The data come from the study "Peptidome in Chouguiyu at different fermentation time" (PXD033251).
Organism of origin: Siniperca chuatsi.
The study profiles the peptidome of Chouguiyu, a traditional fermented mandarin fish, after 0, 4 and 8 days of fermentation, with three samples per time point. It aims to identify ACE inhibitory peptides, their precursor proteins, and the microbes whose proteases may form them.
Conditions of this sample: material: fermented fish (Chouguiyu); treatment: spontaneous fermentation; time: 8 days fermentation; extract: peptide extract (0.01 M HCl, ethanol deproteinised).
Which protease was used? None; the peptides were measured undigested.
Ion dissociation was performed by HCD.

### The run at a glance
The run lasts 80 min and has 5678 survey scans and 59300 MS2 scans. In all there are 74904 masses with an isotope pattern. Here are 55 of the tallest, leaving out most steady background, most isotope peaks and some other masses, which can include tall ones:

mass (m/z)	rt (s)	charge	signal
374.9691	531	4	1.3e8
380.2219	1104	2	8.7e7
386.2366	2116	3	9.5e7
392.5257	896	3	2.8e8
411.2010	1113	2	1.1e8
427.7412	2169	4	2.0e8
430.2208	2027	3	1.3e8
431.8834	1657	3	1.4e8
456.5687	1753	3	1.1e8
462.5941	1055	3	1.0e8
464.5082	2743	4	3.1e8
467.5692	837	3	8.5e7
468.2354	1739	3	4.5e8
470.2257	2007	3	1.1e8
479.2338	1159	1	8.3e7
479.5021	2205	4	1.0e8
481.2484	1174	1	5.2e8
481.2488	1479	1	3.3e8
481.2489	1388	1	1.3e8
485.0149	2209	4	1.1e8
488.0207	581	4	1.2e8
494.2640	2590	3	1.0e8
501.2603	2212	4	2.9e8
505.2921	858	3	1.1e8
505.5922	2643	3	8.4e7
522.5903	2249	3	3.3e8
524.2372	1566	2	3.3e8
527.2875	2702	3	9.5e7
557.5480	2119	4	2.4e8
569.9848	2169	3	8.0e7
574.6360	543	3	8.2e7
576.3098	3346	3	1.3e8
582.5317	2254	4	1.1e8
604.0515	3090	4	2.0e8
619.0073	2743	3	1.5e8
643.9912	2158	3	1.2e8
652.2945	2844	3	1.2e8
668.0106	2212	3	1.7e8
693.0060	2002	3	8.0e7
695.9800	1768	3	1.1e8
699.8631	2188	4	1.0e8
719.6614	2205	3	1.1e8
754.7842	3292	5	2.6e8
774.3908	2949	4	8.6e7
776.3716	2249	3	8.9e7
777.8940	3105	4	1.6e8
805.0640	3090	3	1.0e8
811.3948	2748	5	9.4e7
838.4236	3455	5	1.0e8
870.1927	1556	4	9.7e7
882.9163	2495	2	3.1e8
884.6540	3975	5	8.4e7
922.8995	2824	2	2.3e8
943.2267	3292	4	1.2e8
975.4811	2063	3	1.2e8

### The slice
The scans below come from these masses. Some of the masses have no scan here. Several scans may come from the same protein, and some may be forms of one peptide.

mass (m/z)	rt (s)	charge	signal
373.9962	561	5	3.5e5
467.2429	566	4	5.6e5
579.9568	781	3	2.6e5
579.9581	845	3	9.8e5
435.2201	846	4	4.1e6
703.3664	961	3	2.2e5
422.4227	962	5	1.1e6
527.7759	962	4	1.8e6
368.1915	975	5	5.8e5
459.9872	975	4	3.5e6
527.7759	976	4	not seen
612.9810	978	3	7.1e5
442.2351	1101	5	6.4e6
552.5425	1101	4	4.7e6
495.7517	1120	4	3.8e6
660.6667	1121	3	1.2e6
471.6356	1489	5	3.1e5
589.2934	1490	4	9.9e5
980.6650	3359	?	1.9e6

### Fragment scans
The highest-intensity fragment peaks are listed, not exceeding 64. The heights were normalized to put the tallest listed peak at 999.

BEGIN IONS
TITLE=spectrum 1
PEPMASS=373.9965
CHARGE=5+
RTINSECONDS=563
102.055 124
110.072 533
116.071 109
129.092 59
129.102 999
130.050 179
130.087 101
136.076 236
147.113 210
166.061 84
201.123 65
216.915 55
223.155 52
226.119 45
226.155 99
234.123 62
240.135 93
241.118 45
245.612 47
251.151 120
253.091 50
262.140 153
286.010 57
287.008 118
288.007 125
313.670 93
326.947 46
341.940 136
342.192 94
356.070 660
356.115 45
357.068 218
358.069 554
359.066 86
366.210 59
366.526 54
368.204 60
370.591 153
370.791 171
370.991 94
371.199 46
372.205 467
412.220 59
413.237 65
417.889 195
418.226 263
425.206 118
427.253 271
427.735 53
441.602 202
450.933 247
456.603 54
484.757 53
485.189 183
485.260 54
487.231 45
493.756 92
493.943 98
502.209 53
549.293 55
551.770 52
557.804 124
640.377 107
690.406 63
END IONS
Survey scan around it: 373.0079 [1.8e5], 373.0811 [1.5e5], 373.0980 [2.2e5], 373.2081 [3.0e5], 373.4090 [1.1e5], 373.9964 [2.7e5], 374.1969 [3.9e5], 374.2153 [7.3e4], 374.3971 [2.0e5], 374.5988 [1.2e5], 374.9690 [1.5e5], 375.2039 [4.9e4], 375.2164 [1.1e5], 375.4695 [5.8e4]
Putative IDs:
  KEEDIHPRNPPKYDK - 0.90
Ions assigned:
- 147.113: y1
- 262.140: y2
- 425.206: y3
- 557.804: y9++
- 372.205: y9+++
- 417.889: y10+++
- 502.209: b4
- 129.102: y1-H2O
- 130.087: y1-NH3
- 549.293: y9-NH3++
- 240.135: b2-H2O
- 241.118: b2-NH3
- 485.189: b4-NH3
- 551.770: b9-NH3++
- 370.591: precursor-NH3^5
- 368.204: int. PRN
- 690.406: int. PRNPPK
- 102.055: immonium E
- 110.072: immonium H
- 136.076: immonium Y
- 370.791: precursor-NH3^5 iso1
- 370.991: precursor-NH3^5 iso2
- 418.226: y10+++ iso1

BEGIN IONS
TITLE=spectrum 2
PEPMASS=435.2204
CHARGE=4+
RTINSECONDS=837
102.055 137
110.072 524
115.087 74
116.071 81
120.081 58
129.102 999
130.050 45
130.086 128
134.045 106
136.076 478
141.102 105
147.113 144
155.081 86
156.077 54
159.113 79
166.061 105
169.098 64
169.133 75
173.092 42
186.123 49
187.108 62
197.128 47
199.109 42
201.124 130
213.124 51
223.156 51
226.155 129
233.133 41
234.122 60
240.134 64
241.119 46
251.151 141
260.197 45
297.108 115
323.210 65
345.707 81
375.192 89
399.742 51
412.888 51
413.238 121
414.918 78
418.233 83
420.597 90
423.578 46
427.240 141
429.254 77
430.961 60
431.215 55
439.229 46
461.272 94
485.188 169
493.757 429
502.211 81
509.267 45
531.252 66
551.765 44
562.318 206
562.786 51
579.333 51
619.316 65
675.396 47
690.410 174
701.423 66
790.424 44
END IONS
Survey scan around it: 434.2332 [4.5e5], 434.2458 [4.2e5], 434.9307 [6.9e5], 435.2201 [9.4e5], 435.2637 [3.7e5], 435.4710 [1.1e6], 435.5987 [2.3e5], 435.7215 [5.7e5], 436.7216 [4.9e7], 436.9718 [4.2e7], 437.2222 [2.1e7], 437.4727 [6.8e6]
Relative to scan 1, the neutral mass is about 128.09 Da lighter. The peaks in common include that scan's b4. Moved by the same mass, divided by the ion's charge: that scan's y2 to 134.045 (y1 here), y3 to 297.108 (y2 here), y9++ to 493.757 (y8++ here), y10+++ to 375.192 (y9+++ here).
Putative IDs:
  KEEDIHPRNPPKYD - 0.90
Ions assigned:
- 134.045: y1
- 297.108: y2
- 619.316: y5
- 493.757: y8++
- 375.192: y9+++
- 412.888: y10+++
- 502.211: b4
- 240.134: b2-H2O
- 241.119: b2-NH3
- 485.188: b4-NH3
- 551.765: b9-NH3++
- 430.961: precursor-NH3++++
- 323.210: int. PPK
- 690.410: int. PRNPPK
- 102.055: immonium E
- 110.072: immonium H
- 136.076: immonium Y
- 431.215: precursor-NH3++++ iso1

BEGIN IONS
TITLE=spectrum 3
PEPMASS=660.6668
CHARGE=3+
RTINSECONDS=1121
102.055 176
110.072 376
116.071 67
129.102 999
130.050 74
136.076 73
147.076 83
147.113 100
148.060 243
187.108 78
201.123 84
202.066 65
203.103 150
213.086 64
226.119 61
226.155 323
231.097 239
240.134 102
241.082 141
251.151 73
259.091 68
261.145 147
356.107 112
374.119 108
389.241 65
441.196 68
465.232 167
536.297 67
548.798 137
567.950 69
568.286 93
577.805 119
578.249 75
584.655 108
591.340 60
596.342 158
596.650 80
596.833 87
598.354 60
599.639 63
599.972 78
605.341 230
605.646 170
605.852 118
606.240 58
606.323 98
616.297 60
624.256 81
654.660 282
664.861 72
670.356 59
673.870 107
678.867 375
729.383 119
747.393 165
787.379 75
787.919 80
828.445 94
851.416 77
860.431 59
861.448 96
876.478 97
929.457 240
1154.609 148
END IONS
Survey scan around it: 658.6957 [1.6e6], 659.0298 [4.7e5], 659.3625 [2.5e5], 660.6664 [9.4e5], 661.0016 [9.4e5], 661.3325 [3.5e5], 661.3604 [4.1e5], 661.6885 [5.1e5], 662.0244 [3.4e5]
Putative IDs:
  EEDIHPRNPPKYDKIE - 0.90
Ions assigned:
- 148.060: y1
- 261.145: y2
- 389.241: y3
- 678.867: y11++
- 747.393: y12++
- 536.297: y13+++
- 861.448: y14++
- 259.091: b2
- 374.119: b3
- 624.256: b5
- 860.431: b14++
- 130.050: y1-H2O
- 670.356: y11-NH3++
- 241.082: b2-H2O
- 356.107: b3-H2O
- 606.240: b5-H2O
- 787.379: b13-H2O++
- 851.416: b14-H2O++
- 102.055: a1
- 231.097: a2
- 654.660: precursor-H2O+++
- 110.072: immonium H
- 136.076: immonium Y
Likely interfering peptide: TEKEQIVPKPEEEVAQK/3 at m/z 661.36, with y1 147.113, b5 616.297, b7 828.445, y8 929.457, y10 1154.609

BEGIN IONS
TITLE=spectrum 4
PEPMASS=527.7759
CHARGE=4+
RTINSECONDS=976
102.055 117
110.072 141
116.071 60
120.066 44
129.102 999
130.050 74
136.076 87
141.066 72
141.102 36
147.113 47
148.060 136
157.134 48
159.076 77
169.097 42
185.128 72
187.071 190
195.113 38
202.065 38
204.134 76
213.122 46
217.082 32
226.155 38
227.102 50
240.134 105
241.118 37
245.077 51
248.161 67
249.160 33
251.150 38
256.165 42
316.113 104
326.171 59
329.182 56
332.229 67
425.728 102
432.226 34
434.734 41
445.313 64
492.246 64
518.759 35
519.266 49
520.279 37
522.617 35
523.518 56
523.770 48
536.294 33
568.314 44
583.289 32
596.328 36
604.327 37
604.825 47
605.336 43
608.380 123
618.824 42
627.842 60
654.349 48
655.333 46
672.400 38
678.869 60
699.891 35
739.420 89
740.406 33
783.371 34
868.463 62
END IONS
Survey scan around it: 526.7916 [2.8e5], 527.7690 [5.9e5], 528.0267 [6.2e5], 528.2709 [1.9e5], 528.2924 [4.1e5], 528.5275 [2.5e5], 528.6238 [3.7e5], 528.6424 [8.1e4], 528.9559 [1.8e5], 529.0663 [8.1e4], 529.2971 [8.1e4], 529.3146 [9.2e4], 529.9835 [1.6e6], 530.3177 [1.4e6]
Compared with scan 3, the neutral mass is about 128.10 Da heavier. Recurring here: scan 3's y1, y11++ and y13+++.
Putative IDs:
  KEEDIHPRNPPKYDKIE - 0.60
  none of these - 0.40
Ions assigned:
- 148.060: y1
- 678.869: y11++
- 536.294: y13+++
- 654.349: b16+++
- 130.050: y1-H2O
- 240.134: b2-H2O
- 241.118: b2-NH3
- 523.518: precursor-NH3++++
- 102.055: immonium E
- 110.072: immonium H
- 136.076: immonium Y
- 523.770: precursor-NH3++++ iso1

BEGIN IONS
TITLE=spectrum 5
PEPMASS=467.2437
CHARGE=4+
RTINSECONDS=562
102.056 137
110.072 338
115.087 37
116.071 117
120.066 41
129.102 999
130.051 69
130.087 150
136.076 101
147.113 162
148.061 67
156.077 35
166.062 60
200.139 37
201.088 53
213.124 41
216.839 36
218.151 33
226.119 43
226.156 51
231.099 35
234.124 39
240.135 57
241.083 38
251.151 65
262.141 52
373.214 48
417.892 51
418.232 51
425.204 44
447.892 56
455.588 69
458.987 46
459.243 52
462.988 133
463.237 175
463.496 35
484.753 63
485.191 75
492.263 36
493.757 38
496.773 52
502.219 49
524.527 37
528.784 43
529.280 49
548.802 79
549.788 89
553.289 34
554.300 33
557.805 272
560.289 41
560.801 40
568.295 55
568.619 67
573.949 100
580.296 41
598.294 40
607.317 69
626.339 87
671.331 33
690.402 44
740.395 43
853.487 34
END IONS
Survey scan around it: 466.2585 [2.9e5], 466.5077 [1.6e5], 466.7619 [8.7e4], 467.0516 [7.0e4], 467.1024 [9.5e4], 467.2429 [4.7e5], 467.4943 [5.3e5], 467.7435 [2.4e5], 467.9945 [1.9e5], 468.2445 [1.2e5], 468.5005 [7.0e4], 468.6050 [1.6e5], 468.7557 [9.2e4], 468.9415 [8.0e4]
Same neutral mass as scan 1, in a different charge state and at about the same time. Shared peaks include scan 1's b4, y1, y2, y3, y9++ and y10+++.
Putative IDs:
  KEEDIHPRNPPKYDK - 0.99
Ions assigned:
- 147.113: y1
- 262.141: y2
- 425.204: y3
- 553.289: y4
- 557.805: y9++
- 626.339: y10++
- 417.892: y10+++
- 455.588: y11+++
- 740.395: y12++
- 502.219: b4
- 560.289: b9++
- 573.949: b14+++
- 129.102: y1-H2O
- 130.087: y1-NH3
- 548.802: y9-H2O++
- 240.135: b2-H2O
- 485.191: b4-NH3
- 462.988: precursor-NH3++++
- 690.402: int. PRNPPK
- 102.056: immonium E
- 110.072: immonium H
- 136.076: immonium Y
- 463.237: precursor-NH3++++ iso1

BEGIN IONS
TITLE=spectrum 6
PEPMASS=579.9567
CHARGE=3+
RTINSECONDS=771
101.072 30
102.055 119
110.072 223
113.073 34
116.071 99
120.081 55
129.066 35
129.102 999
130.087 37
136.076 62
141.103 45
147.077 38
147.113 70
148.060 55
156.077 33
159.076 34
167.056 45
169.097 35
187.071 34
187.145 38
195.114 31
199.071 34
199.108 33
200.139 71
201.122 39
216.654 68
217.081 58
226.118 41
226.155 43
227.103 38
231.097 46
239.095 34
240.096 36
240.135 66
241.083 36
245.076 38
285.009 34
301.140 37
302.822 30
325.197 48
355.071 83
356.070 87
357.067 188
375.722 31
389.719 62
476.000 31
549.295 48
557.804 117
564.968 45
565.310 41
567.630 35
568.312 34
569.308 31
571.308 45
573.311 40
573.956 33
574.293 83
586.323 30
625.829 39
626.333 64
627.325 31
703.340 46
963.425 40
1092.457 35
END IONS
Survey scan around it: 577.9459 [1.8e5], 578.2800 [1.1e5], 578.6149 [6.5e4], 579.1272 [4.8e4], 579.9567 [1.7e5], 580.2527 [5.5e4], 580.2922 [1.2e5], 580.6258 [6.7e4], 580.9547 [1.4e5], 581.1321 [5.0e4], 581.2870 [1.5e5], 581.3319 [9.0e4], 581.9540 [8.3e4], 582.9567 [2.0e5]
Relative to scan 5, this peptide measures about 128.10 Da lighter. The peaks in common include that scan's y1, y9++ and y10++.
Putative IDs:
  EEDIHPRNPPKYDK - 0.60
  none of these - 0.40
Ions assigned:
- 147.113: y1
- 557.804: y9++
- 626.333: y10++
- 129.102: y1-H2O
- 130.087: y1-NH3
- 549.295: y9-NH3++
- 241.083: b2-H2O
- 102.055: a1
- 231.097: a2
- 573.956: precursor-H2O+++
- 110.072: immonium H
- 136.076: immonium Y
Likely interfering peptide: RKVQHEMEEAQERA/3 at m/z 580.95, with y5 574.293, y6 703.340, y8 963.425, y9 1092.457

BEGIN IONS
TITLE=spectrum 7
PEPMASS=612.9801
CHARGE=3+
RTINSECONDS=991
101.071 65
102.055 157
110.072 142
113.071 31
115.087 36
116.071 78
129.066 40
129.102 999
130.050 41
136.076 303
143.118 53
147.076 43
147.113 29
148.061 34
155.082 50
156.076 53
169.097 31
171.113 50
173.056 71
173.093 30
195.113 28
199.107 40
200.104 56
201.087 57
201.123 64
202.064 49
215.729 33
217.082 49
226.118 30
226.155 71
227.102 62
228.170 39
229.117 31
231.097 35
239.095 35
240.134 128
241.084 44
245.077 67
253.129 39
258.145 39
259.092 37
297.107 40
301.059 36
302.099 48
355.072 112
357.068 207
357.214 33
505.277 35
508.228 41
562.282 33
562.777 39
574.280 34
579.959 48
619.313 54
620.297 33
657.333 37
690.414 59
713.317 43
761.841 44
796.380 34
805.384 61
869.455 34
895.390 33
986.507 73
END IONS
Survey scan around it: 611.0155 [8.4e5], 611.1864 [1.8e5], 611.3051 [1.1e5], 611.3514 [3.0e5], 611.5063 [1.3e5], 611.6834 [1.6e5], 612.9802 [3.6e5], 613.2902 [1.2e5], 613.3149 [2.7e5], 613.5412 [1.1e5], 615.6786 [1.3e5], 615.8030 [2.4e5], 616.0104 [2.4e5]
Putative IDs:
  VKEEDIHPRNPPKYD - 0.90
Ions assigned:
- 297.107: y2
- 619.313: y5
- 986.507: y8
- 562.282: y9++
- 805.384: y13++
- 579.959: y14+++
- 228.170: b2
- 357.214: b3
- 796.380: y13-H2O++
- 102.055: immonium E
- 110.072: immonium H
- 136.076: immonium Y

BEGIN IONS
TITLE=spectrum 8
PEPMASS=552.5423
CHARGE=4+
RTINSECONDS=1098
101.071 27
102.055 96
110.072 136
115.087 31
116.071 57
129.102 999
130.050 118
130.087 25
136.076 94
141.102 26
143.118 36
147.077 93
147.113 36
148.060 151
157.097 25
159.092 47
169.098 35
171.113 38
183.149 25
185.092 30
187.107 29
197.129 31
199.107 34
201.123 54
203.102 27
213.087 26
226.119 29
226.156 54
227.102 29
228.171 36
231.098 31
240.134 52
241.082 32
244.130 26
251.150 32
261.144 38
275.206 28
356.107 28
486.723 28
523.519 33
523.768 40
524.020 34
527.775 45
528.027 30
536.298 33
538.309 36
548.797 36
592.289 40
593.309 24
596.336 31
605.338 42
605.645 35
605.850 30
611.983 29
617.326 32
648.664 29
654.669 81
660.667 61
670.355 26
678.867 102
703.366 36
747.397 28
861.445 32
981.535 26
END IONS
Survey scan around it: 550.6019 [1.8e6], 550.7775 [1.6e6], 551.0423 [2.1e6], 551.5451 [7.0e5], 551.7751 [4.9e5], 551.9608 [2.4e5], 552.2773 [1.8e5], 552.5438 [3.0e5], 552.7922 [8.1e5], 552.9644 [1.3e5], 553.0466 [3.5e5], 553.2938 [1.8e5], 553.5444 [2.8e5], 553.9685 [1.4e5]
Against scan 3, the neutral mass is about 227.16 Da heavier. Shared peaks include that scan's y1, y2, y11++, y12++, y13+++ and y14++.
Putative IDs:
  VKEEDIHPRNPPKYDKIE - 0.90
Ions assigned:
- 148.060: y1
- 261.144: y2
- 678.867: y11++
- 747.397: y12++
- 536.298: y13+++
- 861.445: y14++
- 660.667: y16+++
- 703.366: y17+++
- 527.775: y17++++
- 228.171: b2
- 130.050: y1-H2O
- 670.355: y11-NH3++
- 102.055: immonium E
- 110.072: immonium H
- 136.076: immonium Y
- 528.027: y17++++ iso1

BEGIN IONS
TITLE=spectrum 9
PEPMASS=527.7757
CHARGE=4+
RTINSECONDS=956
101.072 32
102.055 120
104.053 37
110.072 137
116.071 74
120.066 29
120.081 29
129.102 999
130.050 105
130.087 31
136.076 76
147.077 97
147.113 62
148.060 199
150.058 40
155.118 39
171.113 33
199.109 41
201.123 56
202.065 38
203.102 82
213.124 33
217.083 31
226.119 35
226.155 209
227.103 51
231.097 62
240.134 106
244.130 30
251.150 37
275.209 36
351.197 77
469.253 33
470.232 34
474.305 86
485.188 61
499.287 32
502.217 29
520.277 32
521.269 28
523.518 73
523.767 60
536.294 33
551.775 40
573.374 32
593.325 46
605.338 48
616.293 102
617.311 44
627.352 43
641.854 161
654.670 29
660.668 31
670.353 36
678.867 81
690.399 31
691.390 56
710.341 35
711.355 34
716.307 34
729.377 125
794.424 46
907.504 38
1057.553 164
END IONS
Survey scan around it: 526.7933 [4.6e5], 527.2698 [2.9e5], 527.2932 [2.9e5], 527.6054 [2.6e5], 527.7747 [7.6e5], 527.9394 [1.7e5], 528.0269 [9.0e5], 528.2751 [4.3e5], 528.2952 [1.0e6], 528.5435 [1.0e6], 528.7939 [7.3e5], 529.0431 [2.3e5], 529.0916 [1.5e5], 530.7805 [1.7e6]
Against scan 8, the neutral mass is about 99.07 Da lighter. Shared peaks include that scan's y1, y11++, y13+++ and y16+++.
Putative IDs:
  KEEDIHPRNPPKYDKIE - 0.90
Ions assigned:
- 148.060: y1
- 678.867: y11++
- 536.294: y13+++
- 660.668: y16+++
- 502.217: b4
- 130.050: y1-H2O
- 670.353: y11-NH3++
- 240.134: b2-H2O
- 485.188: b4-NH3
- 523.518: precursor-NH3++++
- 520.277: int. YDKI
- 102.055: immonium E
- 110.072: immonium H
- 136.076: immonium Y
- 523.767: precursor-NH3++++ iso1
Likely interfering peptide: TEKEQIVPKPEEEVAQKK/4 at m/z 528.29, with y1 147.113, b2 231.097, y2 275.209, y4 474.305, y5 573.374, b5 616.293, b6 729.377, y9 1057.553

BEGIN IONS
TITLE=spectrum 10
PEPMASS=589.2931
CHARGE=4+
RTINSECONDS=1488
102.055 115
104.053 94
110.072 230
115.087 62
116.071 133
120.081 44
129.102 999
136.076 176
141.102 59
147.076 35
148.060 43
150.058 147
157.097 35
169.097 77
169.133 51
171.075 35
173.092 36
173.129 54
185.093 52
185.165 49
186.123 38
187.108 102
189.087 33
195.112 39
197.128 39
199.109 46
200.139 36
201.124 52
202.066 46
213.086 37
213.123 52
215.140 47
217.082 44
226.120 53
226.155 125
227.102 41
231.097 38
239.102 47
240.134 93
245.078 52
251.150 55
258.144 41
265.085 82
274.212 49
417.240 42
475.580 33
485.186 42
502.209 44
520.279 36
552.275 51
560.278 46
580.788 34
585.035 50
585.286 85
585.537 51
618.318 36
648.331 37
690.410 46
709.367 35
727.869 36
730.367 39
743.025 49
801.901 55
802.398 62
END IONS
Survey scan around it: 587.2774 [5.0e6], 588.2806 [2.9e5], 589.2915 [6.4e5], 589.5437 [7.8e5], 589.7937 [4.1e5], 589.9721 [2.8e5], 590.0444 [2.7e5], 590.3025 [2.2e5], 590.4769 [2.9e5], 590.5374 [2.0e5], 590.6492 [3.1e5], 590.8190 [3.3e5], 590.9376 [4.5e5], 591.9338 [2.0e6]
Against scan 5, the neutral mass is about 488.20 Da heavier. The peaks in common include scan 5's b9++. Moved by the same mass, divided by the ion's charge: scan 5's y9++ to 801.901 (y13++ here), y11+++ to 618.318 (y15+++ here).
Putative IDs:
  KEEDIHPRNPPKYDKIEDM - 0.90
Ions assigned:
- 150.058: y1
- 265.085: y2
- 801.901: y13++
- 618.318: y15+++
- 258.144: b2
- 560.278: b9++
- 240.134: b2-H2O
- 185.093: b3-H2O++
- 485.186: b4-NH3
- 648.331: b11-H2O++
- 585.035: precursor-NH3++++
- 520.279: int. YDKI
- 102.055: immonium E
- 104.053: immonium M
- 110.072: immonium H
- 136.076: immonium Y
- 585.286: precursor-NH3++++ iso1
- 585.537: precursor-NH3++++ iso2
- 802.398: y13++ iso1

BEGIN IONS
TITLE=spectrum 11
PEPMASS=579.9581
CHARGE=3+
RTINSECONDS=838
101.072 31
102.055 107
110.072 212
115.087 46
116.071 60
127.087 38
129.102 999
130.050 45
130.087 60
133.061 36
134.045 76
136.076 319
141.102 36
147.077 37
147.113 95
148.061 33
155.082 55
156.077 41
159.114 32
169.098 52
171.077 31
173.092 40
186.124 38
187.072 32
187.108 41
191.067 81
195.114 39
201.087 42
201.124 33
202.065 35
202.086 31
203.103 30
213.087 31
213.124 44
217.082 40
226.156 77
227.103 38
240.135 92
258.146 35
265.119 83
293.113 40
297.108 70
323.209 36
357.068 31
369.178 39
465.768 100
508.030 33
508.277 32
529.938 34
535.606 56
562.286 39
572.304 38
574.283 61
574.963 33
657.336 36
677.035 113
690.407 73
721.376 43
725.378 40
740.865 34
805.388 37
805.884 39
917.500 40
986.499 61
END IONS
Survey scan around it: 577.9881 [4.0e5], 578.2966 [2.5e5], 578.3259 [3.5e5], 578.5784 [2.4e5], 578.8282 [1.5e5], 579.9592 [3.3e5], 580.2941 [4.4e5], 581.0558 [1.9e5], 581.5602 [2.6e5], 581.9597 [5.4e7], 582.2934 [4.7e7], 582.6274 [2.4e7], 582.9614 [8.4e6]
Against scan 7, the neutral mass is about 99.07 Da lighter. Recurring here: scan 7's y2, y8, y9++ and y13++. Shifted by that mass: scan 7's b3 to 258.146 (b2 here).
Putative IDs:
  KEEDIHPRNPPKYD - 0.99
Ions assigned:
- 134.045: y1
- 297.108: y2
- 986.499: y8
- 562.286: y9++
- 740.865: y12++
- 805.388: y13++
- 258.146: b2
- 657.336: b11++
- 721.376: b12++
- 240.135: b2-H2O
- 369.178: b3-H2O
- 574.283: precursor-NH3+++
- 323.209: int. PPK
- 690.407: int. PRNPPK
- 102.055: immonium E
- 110.072: immonium H
- 136.076: immonium Y
- 805.884: y13++ iso1

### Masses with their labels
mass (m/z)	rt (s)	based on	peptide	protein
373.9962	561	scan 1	KEEDIHPRNPPKYDK	Fast skeletal muscle myosin heavy chain isoform 3 (G0YU50)
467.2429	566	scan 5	KEEDIHPRNPPKYDK	Fast skeletal muscle myosin heavy chain isoform 3 (G0YU50)
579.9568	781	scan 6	EEDIHPRNPPKYDK (uncertain)	Fast skeletal muscle myosin heavy chain isoform 3 (G0YU50), if the peptide is right
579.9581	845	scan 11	KEEDIHPRNPPKYD	Fast skeletal muscle myosin heavy chain isoform 3 (G0YU50)
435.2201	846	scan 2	KEEDIHPRNPPKYD	Fast skeletal muscle myosin heavy chain isoform 3 (G0YU50)
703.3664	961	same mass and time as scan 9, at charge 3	KEEDIHPRNPPKYDKIE	Fast skeletal muscle myosin heavy chain isoform 3 (G0YU50)
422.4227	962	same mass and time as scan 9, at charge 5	KEEDIHPRNPPKYDKIE	Fast skeletal muscle myosin heavy chain isoform 3 (G0YU50)
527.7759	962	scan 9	KEEDIHPRNPPKYDKIE	Fast skeletal muscle myosin heavy chain isoform 3 (G0YU50)
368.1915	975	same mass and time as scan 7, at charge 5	VKEEDIHPRNPPKYD	Fast skeletal muscle myosin heavy chain isoform 3 (G0YU50)
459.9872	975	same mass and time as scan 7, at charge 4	VKEEDIHPRNPPKYD	Fast skeletal muscle myosin heavy chain isoform 3 (G0YU50)
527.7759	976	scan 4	KEEDIHPRNPPKYDKIE (uncertain)	Fast skeletal muscle myosin heavy chain isoform 3 (G0YU50), if the peptide is right
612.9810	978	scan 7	VKEEDIHPRNPPKYD	Fast skeletal muscle myosin heavy chain isoform 3 (G0YU50)
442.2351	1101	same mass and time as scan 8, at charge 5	VKEEDIHPRNPPKYDKIE	Fast skeletal muscle myosin heavy chain isoform 3 (G0YU50)
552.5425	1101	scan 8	VKEEDIHPRNPPKYDKIE	Fast skeletal muscle myosin heavy chain isoform 3 (G0YU50)
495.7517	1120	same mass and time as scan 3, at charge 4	EEDIHPRNPPKYDKIE	Fast skeletal muscle myosin heavy chain isoform 3 (G0YU50)
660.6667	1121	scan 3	EEDIHPRNPPKYDKIE	Fast skeletal muscle myosin heavy chain isoform 3 (G0YU50)
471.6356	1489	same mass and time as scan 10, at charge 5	KEEDIHPRNPPKYDKIEDM	Fast skeletal muscle myosin heavy chain isoform 3 (G0YU50)
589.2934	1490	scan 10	KEEDIHPRNPPKYDKIEDM	Fast skeletal muscle myosin heavy chain isoform 3 (G0YU50)
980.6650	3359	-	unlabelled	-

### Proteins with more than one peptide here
- Scans 1, 2, 3, 5, 7, 8, 9, 10 and 11: 7 peptides of Fast skeletal muscle myosin heavy chain isoform 3 (G0YU50, Siniperca chuatsi). These scans cover residues 72-91 of its 1937 residues. Scans 4 and 6 may belong here too.